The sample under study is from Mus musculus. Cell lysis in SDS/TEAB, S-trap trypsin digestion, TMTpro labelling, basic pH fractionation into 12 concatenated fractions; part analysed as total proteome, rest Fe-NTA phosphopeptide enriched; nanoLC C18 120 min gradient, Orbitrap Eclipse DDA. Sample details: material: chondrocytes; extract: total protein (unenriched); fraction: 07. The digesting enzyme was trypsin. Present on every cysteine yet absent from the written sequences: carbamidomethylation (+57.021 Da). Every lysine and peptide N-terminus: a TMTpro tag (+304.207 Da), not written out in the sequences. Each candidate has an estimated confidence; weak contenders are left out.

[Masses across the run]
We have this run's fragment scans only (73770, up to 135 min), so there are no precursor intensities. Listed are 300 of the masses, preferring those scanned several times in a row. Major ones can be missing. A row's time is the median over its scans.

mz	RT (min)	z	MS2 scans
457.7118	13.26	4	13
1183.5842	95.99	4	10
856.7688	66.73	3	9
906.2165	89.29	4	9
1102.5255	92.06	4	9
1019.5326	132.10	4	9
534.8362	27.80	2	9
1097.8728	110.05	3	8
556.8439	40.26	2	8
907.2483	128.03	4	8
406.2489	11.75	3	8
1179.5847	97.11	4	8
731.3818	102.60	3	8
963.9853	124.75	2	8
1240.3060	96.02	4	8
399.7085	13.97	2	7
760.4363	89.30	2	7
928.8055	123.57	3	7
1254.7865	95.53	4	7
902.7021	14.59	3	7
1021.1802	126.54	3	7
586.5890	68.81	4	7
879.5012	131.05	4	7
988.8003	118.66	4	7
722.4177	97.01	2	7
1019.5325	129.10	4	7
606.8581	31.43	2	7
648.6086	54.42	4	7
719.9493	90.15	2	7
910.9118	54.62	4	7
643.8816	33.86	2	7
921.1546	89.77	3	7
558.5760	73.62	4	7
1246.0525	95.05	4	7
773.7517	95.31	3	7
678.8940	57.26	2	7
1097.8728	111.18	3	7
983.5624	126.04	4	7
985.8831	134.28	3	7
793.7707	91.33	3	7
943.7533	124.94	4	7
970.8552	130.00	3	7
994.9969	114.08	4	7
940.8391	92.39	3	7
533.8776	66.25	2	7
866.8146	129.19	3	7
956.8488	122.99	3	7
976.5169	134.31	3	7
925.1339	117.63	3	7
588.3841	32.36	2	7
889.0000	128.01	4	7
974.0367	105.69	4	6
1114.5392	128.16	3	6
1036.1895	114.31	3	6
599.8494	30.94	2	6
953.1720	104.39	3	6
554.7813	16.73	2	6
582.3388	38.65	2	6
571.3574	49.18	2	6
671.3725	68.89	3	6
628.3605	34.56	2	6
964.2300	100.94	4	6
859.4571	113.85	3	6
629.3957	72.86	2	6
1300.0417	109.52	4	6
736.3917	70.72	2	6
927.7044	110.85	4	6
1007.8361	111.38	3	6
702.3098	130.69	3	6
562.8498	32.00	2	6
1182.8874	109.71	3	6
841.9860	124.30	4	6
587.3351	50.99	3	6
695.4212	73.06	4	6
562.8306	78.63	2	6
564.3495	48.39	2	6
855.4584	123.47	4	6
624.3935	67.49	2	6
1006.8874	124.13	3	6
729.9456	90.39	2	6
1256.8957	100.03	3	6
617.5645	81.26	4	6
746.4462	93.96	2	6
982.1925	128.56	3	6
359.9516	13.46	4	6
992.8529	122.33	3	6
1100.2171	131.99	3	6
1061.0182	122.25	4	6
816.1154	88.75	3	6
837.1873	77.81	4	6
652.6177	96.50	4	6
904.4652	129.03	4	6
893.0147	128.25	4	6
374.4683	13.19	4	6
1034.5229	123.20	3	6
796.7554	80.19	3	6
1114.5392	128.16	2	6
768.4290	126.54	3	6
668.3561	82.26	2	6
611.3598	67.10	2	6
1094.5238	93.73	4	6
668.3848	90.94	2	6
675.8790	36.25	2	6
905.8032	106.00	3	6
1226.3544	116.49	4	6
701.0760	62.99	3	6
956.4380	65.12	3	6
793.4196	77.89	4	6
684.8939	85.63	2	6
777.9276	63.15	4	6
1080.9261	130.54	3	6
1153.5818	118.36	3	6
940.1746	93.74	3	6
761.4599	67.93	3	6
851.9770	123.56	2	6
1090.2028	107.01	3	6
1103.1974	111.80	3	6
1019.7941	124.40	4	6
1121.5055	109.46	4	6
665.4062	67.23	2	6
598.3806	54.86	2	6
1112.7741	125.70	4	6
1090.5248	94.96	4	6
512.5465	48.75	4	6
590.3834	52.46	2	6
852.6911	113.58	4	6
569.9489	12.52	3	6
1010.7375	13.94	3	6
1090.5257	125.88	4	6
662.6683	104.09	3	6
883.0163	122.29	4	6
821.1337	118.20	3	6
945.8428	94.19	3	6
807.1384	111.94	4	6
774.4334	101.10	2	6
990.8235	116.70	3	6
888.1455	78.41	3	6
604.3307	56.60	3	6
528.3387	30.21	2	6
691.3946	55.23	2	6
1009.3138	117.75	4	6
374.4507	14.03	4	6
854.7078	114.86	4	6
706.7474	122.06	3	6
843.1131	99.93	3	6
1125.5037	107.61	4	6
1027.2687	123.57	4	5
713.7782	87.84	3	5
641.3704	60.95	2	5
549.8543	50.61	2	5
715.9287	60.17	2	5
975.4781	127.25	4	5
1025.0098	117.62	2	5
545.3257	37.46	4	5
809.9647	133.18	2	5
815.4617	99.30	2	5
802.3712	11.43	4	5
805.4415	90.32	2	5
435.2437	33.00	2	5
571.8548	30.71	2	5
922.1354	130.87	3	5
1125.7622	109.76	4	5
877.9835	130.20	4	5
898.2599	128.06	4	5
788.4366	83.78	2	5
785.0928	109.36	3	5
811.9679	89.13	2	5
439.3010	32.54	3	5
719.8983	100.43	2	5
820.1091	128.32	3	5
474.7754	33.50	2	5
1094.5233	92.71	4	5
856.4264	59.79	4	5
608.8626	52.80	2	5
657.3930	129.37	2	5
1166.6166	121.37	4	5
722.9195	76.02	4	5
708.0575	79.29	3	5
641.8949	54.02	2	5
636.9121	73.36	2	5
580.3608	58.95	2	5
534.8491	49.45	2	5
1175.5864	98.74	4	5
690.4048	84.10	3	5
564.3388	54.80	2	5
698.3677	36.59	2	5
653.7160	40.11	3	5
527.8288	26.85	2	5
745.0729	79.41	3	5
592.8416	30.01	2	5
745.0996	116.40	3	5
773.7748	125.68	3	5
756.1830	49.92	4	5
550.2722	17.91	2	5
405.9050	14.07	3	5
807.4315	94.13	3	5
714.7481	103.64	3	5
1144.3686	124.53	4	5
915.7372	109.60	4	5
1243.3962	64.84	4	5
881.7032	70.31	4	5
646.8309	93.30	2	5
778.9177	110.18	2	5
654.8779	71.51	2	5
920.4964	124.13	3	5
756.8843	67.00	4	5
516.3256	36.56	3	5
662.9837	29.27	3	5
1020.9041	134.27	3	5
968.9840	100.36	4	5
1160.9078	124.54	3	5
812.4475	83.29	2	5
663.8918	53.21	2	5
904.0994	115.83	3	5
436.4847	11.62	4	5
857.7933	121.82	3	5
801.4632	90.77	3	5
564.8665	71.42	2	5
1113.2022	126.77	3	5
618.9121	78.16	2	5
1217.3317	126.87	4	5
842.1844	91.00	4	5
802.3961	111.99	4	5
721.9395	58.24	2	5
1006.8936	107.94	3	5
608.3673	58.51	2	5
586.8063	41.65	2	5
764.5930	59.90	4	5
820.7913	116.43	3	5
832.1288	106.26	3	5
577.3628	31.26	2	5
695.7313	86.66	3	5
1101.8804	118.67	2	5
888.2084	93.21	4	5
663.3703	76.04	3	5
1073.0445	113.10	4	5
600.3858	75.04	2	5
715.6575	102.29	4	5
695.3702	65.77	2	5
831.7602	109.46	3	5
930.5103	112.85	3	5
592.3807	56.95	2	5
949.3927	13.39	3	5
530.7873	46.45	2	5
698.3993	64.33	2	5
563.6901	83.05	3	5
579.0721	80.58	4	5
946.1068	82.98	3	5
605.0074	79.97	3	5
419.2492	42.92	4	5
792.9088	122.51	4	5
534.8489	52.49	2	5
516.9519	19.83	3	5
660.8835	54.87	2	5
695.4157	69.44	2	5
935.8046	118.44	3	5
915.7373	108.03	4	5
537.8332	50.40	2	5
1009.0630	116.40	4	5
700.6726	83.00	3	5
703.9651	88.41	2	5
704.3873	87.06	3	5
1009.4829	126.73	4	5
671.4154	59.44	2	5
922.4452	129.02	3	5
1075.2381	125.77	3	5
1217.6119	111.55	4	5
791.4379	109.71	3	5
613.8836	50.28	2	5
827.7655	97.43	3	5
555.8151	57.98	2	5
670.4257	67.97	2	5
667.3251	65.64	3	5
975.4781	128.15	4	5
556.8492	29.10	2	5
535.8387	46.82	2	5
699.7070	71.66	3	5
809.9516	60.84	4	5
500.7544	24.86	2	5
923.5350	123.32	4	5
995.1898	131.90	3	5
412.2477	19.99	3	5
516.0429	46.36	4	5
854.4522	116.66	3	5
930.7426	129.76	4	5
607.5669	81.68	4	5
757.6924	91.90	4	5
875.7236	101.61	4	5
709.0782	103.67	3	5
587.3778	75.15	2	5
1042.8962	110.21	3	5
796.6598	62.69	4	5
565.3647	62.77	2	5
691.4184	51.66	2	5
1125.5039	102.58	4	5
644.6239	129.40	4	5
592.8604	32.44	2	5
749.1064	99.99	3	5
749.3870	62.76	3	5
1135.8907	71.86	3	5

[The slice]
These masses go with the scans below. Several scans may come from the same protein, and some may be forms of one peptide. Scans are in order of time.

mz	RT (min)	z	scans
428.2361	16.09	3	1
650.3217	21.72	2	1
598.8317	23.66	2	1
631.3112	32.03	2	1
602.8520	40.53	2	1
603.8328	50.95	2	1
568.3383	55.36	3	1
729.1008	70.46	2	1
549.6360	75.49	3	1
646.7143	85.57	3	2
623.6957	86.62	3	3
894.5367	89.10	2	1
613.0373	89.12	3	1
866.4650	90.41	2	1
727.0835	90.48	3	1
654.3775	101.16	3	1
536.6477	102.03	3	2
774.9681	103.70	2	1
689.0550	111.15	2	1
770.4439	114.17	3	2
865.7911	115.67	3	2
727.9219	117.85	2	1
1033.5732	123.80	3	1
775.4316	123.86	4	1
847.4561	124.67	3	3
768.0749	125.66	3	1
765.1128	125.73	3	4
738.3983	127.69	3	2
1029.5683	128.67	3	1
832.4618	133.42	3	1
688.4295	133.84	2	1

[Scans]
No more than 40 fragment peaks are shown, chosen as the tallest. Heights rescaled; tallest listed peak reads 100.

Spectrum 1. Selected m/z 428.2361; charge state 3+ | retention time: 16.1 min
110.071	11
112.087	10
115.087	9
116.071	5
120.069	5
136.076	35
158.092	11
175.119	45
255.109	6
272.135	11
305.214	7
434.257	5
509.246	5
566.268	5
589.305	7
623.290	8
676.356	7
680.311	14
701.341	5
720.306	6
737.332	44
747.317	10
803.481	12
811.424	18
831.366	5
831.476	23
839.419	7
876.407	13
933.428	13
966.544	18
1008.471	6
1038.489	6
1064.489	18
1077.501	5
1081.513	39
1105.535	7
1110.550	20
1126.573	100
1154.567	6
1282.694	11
Assignment: GR[Dimethyl]GGGGGYNR [85%]
From: RNA-binding protein FUS (Fus, P56959)
Peak labels:
y1 175.119
y8 737.332
imm. Y 136.076
b7 831.476
y7 680.311
a7 803.481
precursor 1282.694
y2-NH3 272.135
y1-NH3 158.092
imm. R-NH3 112.087
y6 623.290
tag ion 305.214
y8-NH3 720.306
y5 566.268
y4 509.246

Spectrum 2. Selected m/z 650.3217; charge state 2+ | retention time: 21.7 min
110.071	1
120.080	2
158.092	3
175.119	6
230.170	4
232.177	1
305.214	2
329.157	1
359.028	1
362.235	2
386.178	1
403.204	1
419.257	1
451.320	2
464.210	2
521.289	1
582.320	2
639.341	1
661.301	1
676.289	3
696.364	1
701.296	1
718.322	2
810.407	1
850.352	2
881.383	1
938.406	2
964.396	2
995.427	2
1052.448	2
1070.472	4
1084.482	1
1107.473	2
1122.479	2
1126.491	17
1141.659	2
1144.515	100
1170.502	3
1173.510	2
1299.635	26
Assignment: GGYGGGGSGGGGR [90%]
From: RNA-binding protein FUS (Fus, P56959)
Peak labels:
precursor 1299.635
y1 175.119
y1-NH3 158.092
y10 718.322
tag ion 305.214
y12 938.406
b3 582.320
b1 362.235
y10-NH3 701.296
b2 419.257
y9 661.301
y11 881.383
b5 696.364
b4 639.341
y5-NH3 386.178
y4-NH3 329.157
y5 403.204
b7 810.407

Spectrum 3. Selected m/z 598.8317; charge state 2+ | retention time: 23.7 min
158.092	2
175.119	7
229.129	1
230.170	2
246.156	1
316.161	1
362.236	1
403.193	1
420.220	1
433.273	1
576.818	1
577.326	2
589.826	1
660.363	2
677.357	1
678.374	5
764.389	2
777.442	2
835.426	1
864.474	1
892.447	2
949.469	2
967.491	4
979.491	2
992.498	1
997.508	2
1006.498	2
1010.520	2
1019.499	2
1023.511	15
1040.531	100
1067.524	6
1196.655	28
Assignment: GASGTVSSAR [99%]
From: Receptor-interacting serine/threonine-protein kinase 2 (Ripk2, P58801)
Peak labels:
precursor 1196.655
y1 175.119
b5 678.374
b5-H2O 660.363
y1-NH3 158.092
b4 577.326
b6 777.442
y8 764.389
b2 433.273
y2-NH3 229.129
y7 677.357
b1 362.236
y9 835.426
b7 864.474
y4-NH3 403.193
y4 420.220
y2 246.156
y3-NH3 316.161
precursor-H2O 2+ 589.826

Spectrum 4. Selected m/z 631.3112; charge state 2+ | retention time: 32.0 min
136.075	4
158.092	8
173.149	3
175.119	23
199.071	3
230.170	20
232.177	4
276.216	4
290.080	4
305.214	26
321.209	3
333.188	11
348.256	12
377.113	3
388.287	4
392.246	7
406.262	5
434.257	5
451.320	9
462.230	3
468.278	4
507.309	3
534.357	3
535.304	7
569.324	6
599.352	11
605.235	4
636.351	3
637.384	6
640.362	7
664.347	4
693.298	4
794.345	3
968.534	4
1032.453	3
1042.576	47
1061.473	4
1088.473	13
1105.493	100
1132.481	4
Assignment: YTACESAR [99%]
From: Prothrombin (F2, P00735, Bos taurus), a common contaminant
Peak labels:
tag ion 305.214
y1 175.119
y3 333.188
y1-NH3 158.092
b3 640.362
b2 569.324
y6 693.298
b1 468.278
imm. Y 136.075
y5-NH3 605.235
y7 794.345
y4 462.230

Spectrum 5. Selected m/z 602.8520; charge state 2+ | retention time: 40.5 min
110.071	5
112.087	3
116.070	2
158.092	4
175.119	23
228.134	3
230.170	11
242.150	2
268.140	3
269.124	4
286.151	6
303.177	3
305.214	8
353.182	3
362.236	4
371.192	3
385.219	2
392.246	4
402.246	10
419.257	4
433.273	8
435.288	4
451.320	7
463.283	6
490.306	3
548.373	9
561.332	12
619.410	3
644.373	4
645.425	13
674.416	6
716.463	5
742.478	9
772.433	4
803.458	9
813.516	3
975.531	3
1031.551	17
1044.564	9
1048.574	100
Assignment: QQLEVQR [99%]
From: Homer protein homolog 3 (Homer3, Q99JP6)
Peak labels:
y1 175.119
b2 561.332
y3 402.246
b4 803.458
b1 433.273
tag ion 305.214
y2-NH3 286.151
b3 674.416
y1-NH3 158.092
y5 644.373
y6 772.433
internal QLE 371.192
y2 303.177
internal QLE-H2O 353.182
imm. R-NH3 112.087
y3-NH3 385.219

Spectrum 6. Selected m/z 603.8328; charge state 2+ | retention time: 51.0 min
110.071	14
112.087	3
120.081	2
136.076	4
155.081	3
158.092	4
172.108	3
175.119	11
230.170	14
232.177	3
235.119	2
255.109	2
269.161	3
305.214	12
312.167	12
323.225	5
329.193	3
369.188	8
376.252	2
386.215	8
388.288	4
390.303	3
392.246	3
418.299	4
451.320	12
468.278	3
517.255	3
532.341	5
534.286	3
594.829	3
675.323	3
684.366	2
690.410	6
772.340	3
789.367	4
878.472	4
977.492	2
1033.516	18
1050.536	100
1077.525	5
Assignment: LNASMGPGR [99%]
From: Galectin-8 (Lgals8, Q9JL15)
Peak labels:
y3-NH3 312.167
tag ion 305.214
y1 175.119
y4 386.215
y4-NH3 369.188
b4 690.410
b2 532.341
b1 418.299
y8 789.367
y1-NH3 158.092
b6 878.472
y5 517.255
precursor-H2O 2+ 594.829
y8-NH3 772.340
imm. R-NH3 112.087
y3 329.193
y7 675.323
a1 390.303

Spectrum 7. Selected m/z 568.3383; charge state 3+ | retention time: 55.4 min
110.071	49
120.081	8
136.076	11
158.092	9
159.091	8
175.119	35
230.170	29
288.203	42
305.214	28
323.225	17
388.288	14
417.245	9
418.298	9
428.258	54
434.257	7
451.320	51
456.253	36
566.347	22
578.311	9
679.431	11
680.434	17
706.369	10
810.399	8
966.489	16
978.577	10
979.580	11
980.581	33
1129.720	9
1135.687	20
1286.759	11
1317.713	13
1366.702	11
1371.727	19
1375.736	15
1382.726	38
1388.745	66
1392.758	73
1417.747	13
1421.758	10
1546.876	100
Assignment: KGVTYEELR [90%]
From: OCIA domain-containing protein 1 (Ociad1, Q9CRD0)
Peak labels:
y2 288.203
y1 175.119
tag ion 305.214
y8 966.489
b6 1286.759
imm. Y 136.076
y3 417.245
y1-NH3 158.092
y6 810.399

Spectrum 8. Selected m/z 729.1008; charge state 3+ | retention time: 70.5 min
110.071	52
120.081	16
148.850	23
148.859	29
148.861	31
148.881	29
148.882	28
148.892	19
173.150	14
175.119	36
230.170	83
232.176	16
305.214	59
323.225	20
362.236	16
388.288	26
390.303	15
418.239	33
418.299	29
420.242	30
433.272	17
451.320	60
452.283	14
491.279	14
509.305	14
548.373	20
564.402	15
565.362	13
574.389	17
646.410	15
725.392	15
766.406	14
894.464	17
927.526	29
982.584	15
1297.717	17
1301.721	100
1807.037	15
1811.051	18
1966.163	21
Assignment: GLVTSKPTLATM[Oxidation]SVR [90%]
From: Nischarin (Nisch, Q80TM9)
Peak labels:
tag ion 305.214
y1 175.119
y9-CH4SO 927.526
y8 894.464
b3 574.389
b1 362.236
b7 2+ 646.410
b12-H2O 1807.037

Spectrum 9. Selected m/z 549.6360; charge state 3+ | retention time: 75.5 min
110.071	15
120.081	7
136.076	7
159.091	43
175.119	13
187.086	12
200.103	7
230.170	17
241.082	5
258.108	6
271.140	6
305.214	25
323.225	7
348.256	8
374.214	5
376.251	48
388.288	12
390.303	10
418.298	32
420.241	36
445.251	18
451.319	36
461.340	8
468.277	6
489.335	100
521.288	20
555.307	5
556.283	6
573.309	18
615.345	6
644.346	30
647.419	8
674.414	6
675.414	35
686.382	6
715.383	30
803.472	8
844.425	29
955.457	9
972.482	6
Assignment: ALWQEAAQAQAR [99%]
From: a variant or close relative of IgE-binding protein (Iap, P03975)
Peak labels:
b2 489.335
b1 376.251
imm. W 159.091
b3 675.414
y6 644.346
y7 715.383
y8 844.425
tag ion 305.214
y4 445.251
y5 573.309
y1 175.119
y9-NH3 955.457
a3 647.419
b4 803.472
a2 461.340
a1 348.256
internal AQ 200.103
y5-NH3 556.283
internal AAQ 271.140
y9 972.482
internal QE 258.108
y3 374.214

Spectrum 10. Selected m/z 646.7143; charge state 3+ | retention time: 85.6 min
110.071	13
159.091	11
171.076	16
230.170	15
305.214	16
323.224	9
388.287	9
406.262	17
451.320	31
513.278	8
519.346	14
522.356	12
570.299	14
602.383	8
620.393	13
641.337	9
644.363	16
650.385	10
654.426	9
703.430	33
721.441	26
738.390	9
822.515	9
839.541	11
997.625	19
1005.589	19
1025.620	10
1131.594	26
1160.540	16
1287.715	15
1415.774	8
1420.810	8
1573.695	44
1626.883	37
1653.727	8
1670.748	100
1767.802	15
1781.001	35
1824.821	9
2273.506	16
Assignment: RPLPAWFDQAK with an M+1 precursor [99%]
From: Plasma alpha-L-fucosidase (Fuca2, Q99KR8)
Peak labels:
y1 451.320
a6 997.625
tag ion 305.214
b8 2+ 644.363
b8 1287.715
y2 522.356
b5 839.541
imm. W 159.091
b6 1025.620
b5-NH3 822.515
b3-NH3 654.426
b9 1415.774

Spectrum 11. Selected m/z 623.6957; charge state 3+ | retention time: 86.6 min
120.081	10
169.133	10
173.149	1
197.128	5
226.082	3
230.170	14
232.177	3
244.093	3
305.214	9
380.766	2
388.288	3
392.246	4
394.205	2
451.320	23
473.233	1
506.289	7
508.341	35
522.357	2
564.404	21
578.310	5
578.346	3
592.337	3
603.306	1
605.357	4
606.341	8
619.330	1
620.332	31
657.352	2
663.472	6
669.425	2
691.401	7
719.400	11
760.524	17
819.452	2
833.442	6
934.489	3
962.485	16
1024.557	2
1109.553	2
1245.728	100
Assignment: SNNVNEFPVLK [99%]
From: Exportin-2 (Cse1l, Q9ERK4)
Peak labels:
b3 620.332
y1 451.320
y2 564.404
y4 760.524
b6 962.485
b4 719.400
imm. F 120.081
internal PV-CO 169.133
tag ion 305.214
b2 506.289
a4 691.401
y3 663.472
b5 833.442
internal PV 197.128
b1 392.246
internal NE-H2O 226.082
internal NE 244.093
a6 934.489
a3 592.337
b7 1109.553
y4 2+ 380.766
b3-NH3 603.306

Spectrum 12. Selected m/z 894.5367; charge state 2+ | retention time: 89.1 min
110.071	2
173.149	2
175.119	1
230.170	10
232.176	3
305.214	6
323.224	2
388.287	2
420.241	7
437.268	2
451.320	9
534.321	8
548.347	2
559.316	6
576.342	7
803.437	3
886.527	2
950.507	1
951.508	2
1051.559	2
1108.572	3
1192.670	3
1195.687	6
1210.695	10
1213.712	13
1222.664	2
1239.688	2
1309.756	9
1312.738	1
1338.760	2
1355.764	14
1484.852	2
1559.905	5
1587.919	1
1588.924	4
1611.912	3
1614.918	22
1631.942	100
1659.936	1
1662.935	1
Assignment: DRPFFTGLVK [90%]
From: Nucleoside diphosphate kinase A (Nme1, P15532)
Peak labels:
y1 451.320
b2 576.342
b1 420.241
tag ion 305.214
b2-NH3 559.316
y8-NH3 1195.687
b4-NH3 803.437
b7-NH3 1108.572
b6-NH3 1051.559
a2 548.347
b5-NH3 950.507

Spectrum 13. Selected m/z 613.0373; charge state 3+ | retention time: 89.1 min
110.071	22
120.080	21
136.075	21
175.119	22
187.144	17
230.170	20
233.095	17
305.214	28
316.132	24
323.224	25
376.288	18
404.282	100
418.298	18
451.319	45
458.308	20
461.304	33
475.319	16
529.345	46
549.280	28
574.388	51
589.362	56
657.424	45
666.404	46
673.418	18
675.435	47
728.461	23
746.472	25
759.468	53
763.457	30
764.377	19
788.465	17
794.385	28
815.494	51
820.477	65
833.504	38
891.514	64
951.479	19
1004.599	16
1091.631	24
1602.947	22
Assignment: VGLTASLAGPHAILGR [99%]
From: Extracellular superoxide dismutase [Cu-Zn] (Sod3, O09164)
Peak labels:
b1 404.282
y8 820.477
y9 891.514
b3 574.388
b6-H2O 815.494
b4 675.435
y6 666.404
y5 529.345
b4-H2O 657.424
b6 833.504
b2 461.304
y7 763.457
tag ion 305.214
b5 746.472
y11 1091.631
b5-H2O 728.461
y1 175.119
imm. H 110.071
y4 458.308
a1 376.288
y10 1004.599

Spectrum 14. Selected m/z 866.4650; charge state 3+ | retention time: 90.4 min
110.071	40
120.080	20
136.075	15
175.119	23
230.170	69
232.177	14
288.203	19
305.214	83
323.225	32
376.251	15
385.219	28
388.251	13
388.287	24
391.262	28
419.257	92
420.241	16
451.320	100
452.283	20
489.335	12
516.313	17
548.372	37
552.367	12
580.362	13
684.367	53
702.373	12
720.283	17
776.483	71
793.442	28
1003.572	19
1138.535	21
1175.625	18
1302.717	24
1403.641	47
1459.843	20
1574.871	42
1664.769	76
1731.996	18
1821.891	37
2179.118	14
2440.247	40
Assignment: NPGESSFDLADRLDPVEK [85%]
From: Extracellular superoxide dismutase [Cu-Zn] (Sod3, O09164)
Peak labels:
y1 451.320
b1 419.257
tag ion 305.214
y4 776.483
b4-H2O 684.367
y11 1574.871
b14 1821.891
internal DRL 385.219
a1 391.262
b8 1138.535
imm. F 120.080
y10 1459.843
b2 516.313
y17 2179.118
y2 580.362
b4 702.373

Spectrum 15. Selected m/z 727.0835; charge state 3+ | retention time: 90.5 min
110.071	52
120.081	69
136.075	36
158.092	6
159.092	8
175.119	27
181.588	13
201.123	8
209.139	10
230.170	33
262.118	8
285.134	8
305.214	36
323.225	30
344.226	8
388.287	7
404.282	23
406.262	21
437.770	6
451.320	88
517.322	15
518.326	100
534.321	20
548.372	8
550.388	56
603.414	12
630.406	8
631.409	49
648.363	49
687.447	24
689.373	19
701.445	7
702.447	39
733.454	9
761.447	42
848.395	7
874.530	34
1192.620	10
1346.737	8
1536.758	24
Assignment: TQNILLDNEFHVK [99%]
From: Receptor-interacting serine/threonine-protein kinase 2 (Ripk2, P58801)
Peak labels:
y1 451.320
imm. F 120.081
y2 550.388
imm. H 110.071
b3 648.363
b4 761.447
tag ion 305.214
b5 874.530
y3 687.447
b1 406.262
b2 534.321
y7 1192.620
a4 733.454
y3 2+ 344.226
internal FH 285.134

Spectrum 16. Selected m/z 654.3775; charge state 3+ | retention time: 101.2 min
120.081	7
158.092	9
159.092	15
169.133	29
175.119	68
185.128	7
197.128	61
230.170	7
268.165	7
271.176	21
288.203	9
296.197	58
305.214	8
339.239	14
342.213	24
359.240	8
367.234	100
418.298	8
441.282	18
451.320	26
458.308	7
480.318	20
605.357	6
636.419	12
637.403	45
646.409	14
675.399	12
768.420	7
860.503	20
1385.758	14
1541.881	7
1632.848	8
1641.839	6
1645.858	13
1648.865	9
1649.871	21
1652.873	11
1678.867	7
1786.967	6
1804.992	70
Assignment: LLHGSFTALLEDALR with an M+1 precursor [25%]; alternatively DLSTVEALQNLK with a sodium ion in place of a proton (+21.982 Da) (unlocalised) [20%]
Peak labels (top candidate):
y1 175.119
y3-NH3 342.213
y2-NH3 271.176
y2 288.203
y1-NH3 158.092
tag ion 305.214
y3 359.240
b1 418.298
imm. F 120.081

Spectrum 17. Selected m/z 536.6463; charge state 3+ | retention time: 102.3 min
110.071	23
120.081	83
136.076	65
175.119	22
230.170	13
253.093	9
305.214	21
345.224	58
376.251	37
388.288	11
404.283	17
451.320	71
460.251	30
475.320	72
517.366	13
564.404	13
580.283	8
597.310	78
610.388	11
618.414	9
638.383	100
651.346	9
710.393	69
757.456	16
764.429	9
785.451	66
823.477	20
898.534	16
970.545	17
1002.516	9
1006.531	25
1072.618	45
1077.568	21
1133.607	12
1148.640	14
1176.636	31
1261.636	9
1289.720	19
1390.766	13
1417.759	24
Assignment: AVYFILHDGLR [99%]
From: Nischarin (Nisch, Q80TM9)
Peak labels:
b3 638.383
imm. F 120.081
y5 597.310
b2 475.320
y6 710.393
b4 785.451
imm. Y 136.076
y3 345.224
b1 376.251
y4 460.251
imm. H 110.071
y1 175.119
tag ion 305.214
y7 823.477
y8 970.545
b5 898.534
a4 757.456
y9 1133.607
a3 610.388
internal HD 253.093
y5-NH3 580.283

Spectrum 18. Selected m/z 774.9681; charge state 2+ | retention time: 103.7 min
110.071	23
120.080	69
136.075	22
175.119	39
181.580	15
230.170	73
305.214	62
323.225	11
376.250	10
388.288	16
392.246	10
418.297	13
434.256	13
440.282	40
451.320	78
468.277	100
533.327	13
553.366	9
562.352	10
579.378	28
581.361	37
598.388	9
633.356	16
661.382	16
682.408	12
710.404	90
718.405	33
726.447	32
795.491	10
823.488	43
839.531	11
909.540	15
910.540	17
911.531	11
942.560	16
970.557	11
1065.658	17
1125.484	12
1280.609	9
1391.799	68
Assignment: YLELFQK [99%]
From: Exostosin-like 2 (Extl2, Q9ES89)
Peak labels:
b1 468.277
b3 710.404
y1 451.320
imm. F 120.080
tag ion 305.214
b4 823.488
a1 440.282
b2 581.361
y3 726.447
y2 579.378
imm. Y 136.075
a5 942.560
a3 682.408
y4 839.531
b5 970.557
a4 795.491
y2-NH3 562.352
a2 553.366

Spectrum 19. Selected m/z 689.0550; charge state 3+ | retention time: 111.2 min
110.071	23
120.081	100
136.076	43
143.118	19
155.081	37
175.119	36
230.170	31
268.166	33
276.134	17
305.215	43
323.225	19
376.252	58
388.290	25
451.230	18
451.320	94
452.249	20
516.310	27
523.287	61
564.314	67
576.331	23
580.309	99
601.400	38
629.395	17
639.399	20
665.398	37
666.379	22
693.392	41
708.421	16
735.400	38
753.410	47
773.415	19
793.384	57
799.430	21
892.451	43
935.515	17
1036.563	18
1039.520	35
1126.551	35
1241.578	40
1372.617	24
Assignment: DVFSISTLVCSTK [90%]
From: Dedicator of cytokinesis protein 2 (Dock2, Q8C3J5)
Peak labels:
imm. F 120.081
y1 451.320
b4 753.410
tag ion 305.215
b4-H2O 735.400
b3 666.379
y4 799.430
y3 639.399
b7-H2O 1036.563
b6-H2O 935.515

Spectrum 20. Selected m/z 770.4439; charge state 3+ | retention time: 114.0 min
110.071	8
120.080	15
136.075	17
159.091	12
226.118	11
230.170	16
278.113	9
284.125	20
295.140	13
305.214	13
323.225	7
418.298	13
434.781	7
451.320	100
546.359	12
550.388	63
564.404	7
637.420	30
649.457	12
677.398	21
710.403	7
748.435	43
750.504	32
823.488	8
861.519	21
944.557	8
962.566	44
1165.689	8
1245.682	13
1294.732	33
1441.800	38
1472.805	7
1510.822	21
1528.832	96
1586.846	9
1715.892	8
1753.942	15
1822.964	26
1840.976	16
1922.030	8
Assignment: LAGMALTPADWQTVVK [99%]
From: IgE-binding protein (Iap, P03975)
Peak labels:
y1 451.320
y2 550.388
b7 962.566
b5 748.435
y4 750.504
b6 861.519
b4 677.398
internal PAD 284.125
b1 418.298
b10 1245.682
tag ion 305.214
b3 546.359
y3 649.457
imm. W 159.091
b7-H2O 944.557

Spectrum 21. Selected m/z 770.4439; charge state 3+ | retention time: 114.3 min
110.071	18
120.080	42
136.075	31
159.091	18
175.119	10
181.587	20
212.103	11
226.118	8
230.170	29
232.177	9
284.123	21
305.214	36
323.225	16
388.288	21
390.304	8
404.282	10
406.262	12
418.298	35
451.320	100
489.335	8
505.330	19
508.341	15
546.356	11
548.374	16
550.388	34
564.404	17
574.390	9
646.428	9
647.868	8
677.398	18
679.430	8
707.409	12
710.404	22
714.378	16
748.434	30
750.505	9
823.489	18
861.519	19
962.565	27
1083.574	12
Same precursor as scan 20 and at about the same time. Shared peaks include scan 20's b3, b4, b5, b6, b7, y1, y2 and y4.
Assignment: LAGMALTPADWQTVVK [99%]
From: IgE-binding protein (Iap, P03975)
Peak labels:
y1 451.320
tag ion 305.214
b1 418.298
y2 550.388
b5 748.434
b7 962.565
internal PAD 284.123
b6 861.519
imm. W 159.091
b4 677.398
b3 546.356
y4 750.505
b2 489.335
a1 390.304

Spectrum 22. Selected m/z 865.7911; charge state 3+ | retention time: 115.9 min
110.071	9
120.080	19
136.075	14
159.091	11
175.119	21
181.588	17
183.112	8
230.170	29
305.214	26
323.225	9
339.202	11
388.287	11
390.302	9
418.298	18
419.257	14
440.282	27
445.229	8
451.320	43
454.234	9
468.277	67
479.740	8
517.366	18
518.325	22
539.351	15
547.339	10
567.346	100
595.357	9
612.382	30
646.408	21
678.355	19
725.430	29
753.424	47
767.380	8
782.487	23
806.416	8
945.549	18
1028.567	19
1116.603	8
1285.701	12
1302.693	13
Assignment: NVCQTCLLDLEYGLPIQVR [99%]
From: Pre-mRNA-splicing factor RBM22 (Rbm22, Q8BHS3)
Peak labels:
y5 612.382
tag ion 305.214
y7 782.487
b2 518.325
y1 175.119
b3 678.355
y8 945.549
b1 419.257
imm. Y 136.075
y11 1302.693
internal PIQ 339.202
y5-NH3 595.357
b4 806.416

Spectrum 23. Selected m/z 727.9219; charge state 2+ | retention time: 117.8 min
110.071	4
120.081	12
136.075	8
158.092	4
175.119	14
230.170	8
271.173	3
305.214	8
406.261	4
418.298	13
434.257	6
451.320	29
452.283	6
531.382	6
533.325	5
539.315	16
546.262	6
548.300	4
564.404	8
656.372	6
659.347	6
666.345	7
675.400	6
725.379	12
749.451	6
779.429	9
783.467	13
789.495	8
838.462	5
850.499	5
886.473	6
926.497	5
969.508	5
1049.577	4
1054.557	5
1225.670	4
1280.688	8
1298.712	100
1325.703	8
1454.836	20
Assignment: TMEIFQLLR [99%]
From: Mediator of RNA polymerase II transcription subunit 30 (Med30, Q9CQI9)
Peak labels:
precursor 1454.836
y1 175.119
imm. F 120.081
b4 779.429
y6 789.495
tag ion 305.214
b3 666.345
b5 926.497
b6 1054.557
b1 406.261
y1-NH3 158.092
y8 1049.577
y2-NH3 271.173
Likely co-fragmented peptide: FSPLTANLM[Oxidation]NLLAENGR, 3+, precursor 727.73. Ions: b2 539.315, y5 546.262, y6 659.347, b4 749.451, b5 850.499, y8 886.473

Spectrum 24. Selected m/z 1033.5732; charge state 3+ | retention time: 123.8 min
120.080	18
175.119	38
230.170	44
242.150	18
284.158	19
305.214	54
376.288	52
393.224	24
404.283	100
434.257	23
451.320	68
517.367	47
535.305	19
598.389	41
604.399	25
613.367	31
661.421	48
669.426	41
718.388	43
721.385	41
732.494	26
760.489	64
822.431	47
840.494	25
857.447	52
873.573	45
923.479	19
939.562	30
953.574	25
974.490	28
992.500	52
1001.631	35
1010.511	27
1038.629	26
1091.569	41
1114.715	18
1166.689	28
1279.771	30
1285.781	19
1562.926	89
Assignment: ETWTTSVAEVQPSVLQVVNLPLVER [99%]
From: Prothrombin (F2, P00735, Bos taurus), a common contaminant
Peak labels:
y14 1562.926
tag ion 305.214
b6-H2O 992.500
b4 822.431
b7-H2O 1091.569
b3 721.385
y1 175.119
y5 613.367
y11 1279.771
y8 939.562
y10 1166.689
b6 1010.511
y9 1038.629
y7 840.494
b1 434.257
b5 923.479
internal PSV 284.158
b2 535.305

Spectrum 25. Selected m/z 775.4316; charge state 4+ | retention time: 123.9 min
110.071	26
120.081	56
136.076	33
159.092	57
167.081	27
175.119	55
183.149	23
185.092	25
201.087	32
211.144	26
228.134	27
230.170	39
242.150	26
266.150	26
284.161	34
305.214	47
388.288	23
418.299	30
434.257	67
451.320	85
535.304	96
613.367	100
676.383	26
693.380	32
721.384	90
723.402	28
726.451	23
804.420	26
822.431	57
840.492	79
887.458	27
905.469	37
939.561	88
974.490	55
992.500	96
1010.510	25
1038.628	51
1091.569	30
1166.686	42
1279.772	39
Same neutral mass as scan 24, in a different charge state and at about the same time. Shared peaks include scan 24's b6, y1, y5, y7, y8, y9, y10 and y11.
Assignment: ETWTTSVAEVQPSVLQVVNLPLVER [99%]
From: Prothrombin (F2, P00735, Bos taurus), a common contaminant
Peak labels:
y5 613.367
b6-H2O 992.500
b2 535.304
b3 721.384
y8 939.561
y7 840.492
b1 434.257
imm. W 159.092
b4 822.431
y1 175.119
y9 1038.628
tag ion 305.214
y10 1166.686
y11 1279.772
b5-H2O 905.469
internal PSV 284.161
internal AE 201.087
b7-H2O 1091.569
internal PS-H2O 167.081
internal VQ 228.134
b4-H2O 804.420
internal PSV-H2O 266.150
internal LQ 242.150
internal LP 211.144
b6 1010.510
internal PS 185.092
internal LP-CO 183.149
y6 726.451

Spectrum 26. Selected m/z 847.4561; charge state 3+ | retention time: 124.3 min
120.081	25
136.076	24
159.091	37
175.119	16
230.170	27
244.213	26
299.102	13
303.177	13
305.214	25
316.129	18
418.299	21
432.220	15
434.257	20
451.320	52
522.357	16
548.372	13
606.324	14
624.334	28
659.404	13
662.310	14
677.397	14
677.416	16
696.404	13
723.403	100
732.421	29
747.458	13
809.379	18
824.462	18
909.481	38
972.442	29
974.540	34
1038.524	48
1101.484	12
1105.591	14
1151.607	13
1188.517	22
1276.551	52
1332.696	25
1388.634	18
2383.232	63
Assignment: EISLWFQPEELVEYK, carrying a sodium ion in place of a proton (+21.982 Da) at an undetermined site [40%]
From: Nucleoside diphosphate kinase A (Nme1, P15532), if the peptide is right
Peak labels:
y1 451.320
imm. W 159.091
imm. F 120.081
y8 1332.696
tag ion 305.214
imm. Y 136.076
b1 434.257
b4 747.458

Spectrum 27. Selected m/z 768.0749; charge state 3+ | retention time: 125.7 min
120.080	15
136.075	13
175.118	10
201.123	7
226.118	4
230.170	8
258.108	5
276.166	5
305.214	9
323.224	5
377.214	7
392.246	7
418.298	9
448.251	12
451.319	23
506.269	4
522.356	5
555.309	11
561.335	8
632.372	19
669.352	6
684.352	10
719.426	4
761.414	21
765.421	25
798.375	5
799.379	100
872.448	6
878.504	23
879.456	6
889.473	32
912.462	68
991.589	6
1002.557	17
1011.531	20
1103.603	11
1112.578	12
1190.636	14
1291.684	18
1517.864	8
Assignment: SYEDLVTSTLQEALATTR [99%]
From: E3 ubiquitin-protein ligase RNF213 (Rnf213, E9Q555)
Peak labels:
b4 799.379
b5 912.462
y8 889.473
y7 761.414
b6 1011.531
y6 632.372
y12 1291.684
y9 1002.557
y11 1190.636
imm. Y 136.075
y4 448.251
b7 1112.578
y10 1103.603
b2 555.309
y1 175.118
b3 684.352
tag ion 305.214
y5 561.335
b1 392.246
y3 377.214
internal VT 201.123
y8-NH3 872.448
internal QE 258.108
y2 276.166

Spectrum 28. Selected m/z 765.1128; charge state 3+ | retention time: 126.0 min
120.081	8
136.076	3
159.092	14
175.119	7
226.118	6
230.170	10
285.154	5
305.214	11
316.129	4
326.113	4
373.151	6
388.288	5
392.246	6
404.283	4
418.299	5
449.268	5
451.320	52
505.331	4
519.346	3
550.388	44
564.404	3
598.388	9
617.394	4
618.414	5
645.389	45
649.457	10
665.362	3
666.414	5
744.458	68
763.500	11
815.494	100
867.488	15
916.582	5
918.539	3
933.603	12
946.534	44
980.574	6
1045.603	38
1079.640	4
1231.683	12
Assignment: SGPVVAMVWEGLNVVK [99%]
From: Nucleoside diphosphate kinase A (Nme1, P15532) (or a close relative)
Peak labels:
b6 815.494
b5 744.458
y1 451.320
b4 645.389
y2 550.388
b7 946.534
b8 1045.603
imm. W 159.092
b9 1231.683
y6 933.603
y4 763.500
tag ion 305.214
y3 649.457
internal WEG 373.151
b1 392.246
b2 449.268
internal GLN 285.154
y6-NH3 916.582
internal WE 316.129
a4 617.394
a7 918.539

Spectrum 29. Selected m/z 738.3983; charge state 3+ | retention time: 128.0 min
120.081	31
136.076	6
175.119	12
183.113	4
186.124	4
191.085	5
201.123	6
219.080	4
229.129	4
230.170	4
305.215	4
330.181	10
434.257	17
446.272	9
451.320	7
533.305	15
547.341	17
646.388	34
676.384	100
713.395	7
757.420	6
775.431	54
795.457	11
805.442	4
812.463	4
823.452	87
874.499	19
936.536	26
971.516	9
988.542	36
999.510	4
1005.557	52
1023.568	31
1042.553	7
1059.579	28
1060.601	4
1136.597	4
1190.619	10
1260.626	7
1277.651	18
Assignment: ELEFLSMANVELSSLAR [99%]
From: Acidic leucine-rich nuclear phosphoprotein 32 family member E (Anp32e, P97822)
Peak labels:
b3 676.384
b4 823.452
y7 775.431
b6-H2O 1005.557
y9 988.542
y6 646.388
b6 1023.568
imm. F 120.081
y10 1059.579
b5 936.536
y8 874.499
y12 1277.651
b1 434.257
b2 547.341
y5 533.305
y1 175.119
a4 795.457
y11 1190.619
y9-NH3 971.516
y4 446.272
y10-NH3 1042.553
y12-NH3 1260.626
y7-H2O 757.420
internal LS 201.123
internal SM-CO 191.085
internal SM 219.080
tag ion 305.215
internal LS-H2O 183.113
y2-NH3 229.129
b7-H2O 1136.597
b4-H2O 805.442

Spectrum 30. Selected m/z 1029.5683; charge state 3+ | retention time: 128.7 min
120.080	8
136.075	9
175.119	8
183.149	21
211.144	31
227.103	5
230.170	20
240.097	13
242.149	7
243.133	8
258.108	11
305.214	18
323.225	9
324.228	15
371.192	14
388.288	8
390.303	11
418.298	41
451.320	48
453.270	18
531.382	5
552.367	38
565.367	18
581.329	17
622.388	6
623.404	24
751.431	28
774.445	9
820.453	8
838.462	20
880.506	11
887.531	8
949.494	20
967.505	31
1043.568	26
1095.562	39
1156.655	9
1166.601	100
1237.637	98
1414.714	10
Assignment: IFGESEQAAPLIEQLIYEQATK [99%]
From: IgE-binding protein (Iap, P03975)
Peak labels:
b8 1166.601
b9 1237.637
y1 451.320
b1 418.298
b7 1095.562
y2 552.367
internal PL 211.144
b6 967.505
b4 751.431
y6 1043.568
y3 623.404
internal PL-CO 183.149
b5 838.462
b6-H2O 949.494
tag ion 305.214
b2 565.367
internal PLIE 453.270
internal PLIEQ 581.329
internal PLI 324.228
internal IEQ 371.192
internal EQ-H2O 240.097
internal EQ 258.108
y5 880.506
a1 390.303
imm. Y 136.075
y7 1156.655
imm. F 120.080
internal IE 243.133
internal QL 242.149
b3 622.388

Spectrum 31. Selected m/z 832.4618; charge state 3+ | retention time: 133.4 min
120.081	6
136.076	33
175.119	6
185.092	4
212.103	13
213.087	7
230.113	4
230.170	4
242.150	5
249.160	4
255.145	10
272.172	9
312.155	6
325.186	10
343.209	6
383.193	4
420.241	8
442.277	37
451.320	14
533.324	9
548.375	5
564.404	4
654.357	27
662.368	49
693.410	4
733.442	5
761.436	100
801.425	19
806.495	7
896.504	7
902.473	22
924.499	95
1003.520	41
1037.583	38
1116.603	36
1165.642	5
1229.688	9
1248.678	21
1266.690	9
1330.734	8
Assignment: DLEVYLQTLLTTFPDVAPR [99%]
From: Nischarin (Nisch, Q80TM9)
Peak labels:
b4 761.436
b5 924.499
b3 662.368
y9 1003.520
b6 1037.583
y4 442.277
y10 1116.603
imm. Y 136.076
y6 654.357
y8 902.473
b8-H2O 1248.678
y7 801.425
internal QT-H2O 212.103
y2-NH3 255.145
y11 1229.688
b8 1266.690
b2 533.324
y2 272.172
b1 420.241
y12 1330.734
a5 896.504
internal PD 213.087
internal PDV 312.155
imm. F 120.081
y3 343.209
y1 175.119
b7 1165.642
a4 733.442
internal LQ 242.150
internal QT 230.113
internal PD-CO 185.092
internal PDVA 383.193

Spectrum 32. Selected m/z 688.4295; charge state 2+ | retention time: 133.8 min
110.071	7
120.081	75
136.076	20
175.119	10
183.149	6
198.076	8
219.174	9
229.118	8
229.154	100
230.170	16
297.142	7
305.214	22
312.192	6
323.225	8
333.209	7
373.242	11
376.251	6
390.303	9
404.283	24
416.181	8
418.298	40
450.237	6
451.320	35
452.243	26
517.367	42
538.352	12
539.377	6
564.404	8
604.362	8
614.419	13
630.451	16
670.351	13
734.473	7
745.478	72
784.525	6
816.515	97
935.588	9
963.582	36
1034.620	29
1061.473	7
Assignment: LVLDAFALPL [99%]
From: Exportin-2 (Cse1l, Q9ERK4)
Peak labels:
y2 229.154
b5 816.515
imm. F 120.081
b4 745.478
b2 517.367
b1 418.298
b6 963.582
b7 1034.620
tag ion 305.214
b3 630.451
a1 390.303
a6 935.588
internal LD 229.118

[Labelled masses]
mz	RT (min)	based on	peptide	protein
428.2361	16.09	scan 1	GR[Dimethyl]GGGGGYNR	Fus
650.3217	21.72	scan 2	GGYGGGGSGGGGR	Fus
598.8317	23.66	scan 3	GASGTVSSAR	Ripk2
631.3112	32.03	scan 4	YTACESAR	F2 of Bos taurus, a contaminant
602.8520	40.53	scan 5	QQLEVQR	Homer3
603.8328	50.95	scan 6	LNASMGPGR	Lgals8
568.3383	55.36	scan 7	KGVTYEELR	Ociad1
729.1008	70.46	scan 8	GLVTSKPTLATM[Oxidation]SVR	Nisch
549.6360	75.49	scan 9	ALWQEAAQAQAR	a variant or close relative of Iap
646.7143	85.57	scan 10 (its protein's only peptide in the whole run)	RPLPAWFDQAK with an M+1 precursor	Fuca2 (rests on one peptide)
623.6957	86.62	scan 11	SNNVNEFPVLK	Cse1l
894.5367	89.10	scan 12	DRPFFTGLVK	Nme1
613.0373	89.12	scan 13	VGLTASLAGPHAILGR	Sod3
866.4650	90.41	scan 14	NPGESSFDLADRLDPVEK	Sod3
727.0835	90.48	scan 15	TQNILLDNEFHVK	Ripk2
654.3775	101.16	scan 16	LLHGSFTALLEDALR with an M+1 precursor (only a guess)	-
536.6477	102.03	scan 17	AVYFILHDGLR	Nisch
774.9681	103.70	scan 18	YLELFQK	Extl2
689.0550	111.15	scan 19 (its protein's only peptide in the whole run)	DVFSISTLVCSTK	Dock2 (rests on one peptide)
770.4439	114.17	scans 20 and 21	LAGMALTPADWQTVVK	Iap
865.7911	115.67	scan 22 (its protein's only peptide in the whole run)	NVCQTCLLDLEYGLPIQVR	Rbm22 (rests on one peptide)
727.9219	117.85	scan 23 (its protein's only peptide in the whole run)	TMEIFQLLR	Med30 (rests on one peptide)
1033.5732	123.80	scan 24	ETWTTSVAEVQPSVLQVVNLPLVER	F2 of Bos taurus, a contaminant
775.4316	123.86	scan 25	ETWTTSVAEVQPSVLQVVNLPLVER	F2 of Bos taurus, a contaminant
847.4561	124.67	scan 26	EISLWFQPEELVEYK with a sodium ion in place of a proton (+21.982 Da) (unlocalised) (only a guess)	Nme1, if the peptide is right
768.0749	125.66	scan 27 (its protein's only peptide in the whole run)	SYEDLVTSTLQEALATTR	Rnf213 (rests on one peptide)
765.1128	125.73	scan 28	SGPVVAMVWEGLNVVK	Nme1 (or a close relative)
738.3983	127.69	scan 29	ELEFLSMANVELSSLAR	Anp32e
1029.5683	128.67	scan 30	IFGESEQAAPLIEQLIYEQATK	Iap
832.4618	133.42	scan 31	DLEVYLQTLLTTFPDVAPR	Nisch
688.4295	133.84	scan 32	LVLDAFALPL	Cse1l

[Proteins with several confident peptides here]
- Scans 1 and 2: 2 peptides of RNA-binding protein FUS (Fus, P56959). These scans cover residues 218-227 and 388-400 of its 518 residues.
- Scans 3 and 15: 2 peptides of Receptor-interacting serine/threonine-protein kinase 2 (Ripk2, P58801). These scans cover residues 27-36 and 149-161 of its 539 residues.
- Scans 4, 24 and 25: 2 peptides of Prothrombin (F2, P00735, Bos taurus), a common contaminant. These scans cover residues 88-95 and 512-536 of its 625 residues.
- Scans 8, 17 and 31: 3 peptides of Nischarin (Nisch, Q80TM9). These scans cover residues 92-110, 235-249 and 1275-1285 of its 1593 residues.
- Scans 9, 20, 21 and 30: 3 peptides of IgE-binding protein (Iap, P03975) or of its close relatives.
- Scans 11 and 32: 2 peptides of Exportin-2 (Cse1l, Q9ERK4). These scans cover residues 175-184 and 471-481 of its 971 residues.
- Scans 12 and 28: 2 peptides of Nucleoside diphosphate kinase A (Nme1, P15532). These scans cover residues 57-66 and 70-85 of its 152 residues. 1 of the peptides could also come from a close relative. Scan 26 may belong here too.
- Scans 13 and 14: 2 peptides of Extracellular superoxide dismutase [Cu-Zn] (Sod3, O09164). These scans cover residues 21-38 and 175-190 of its 251 residues.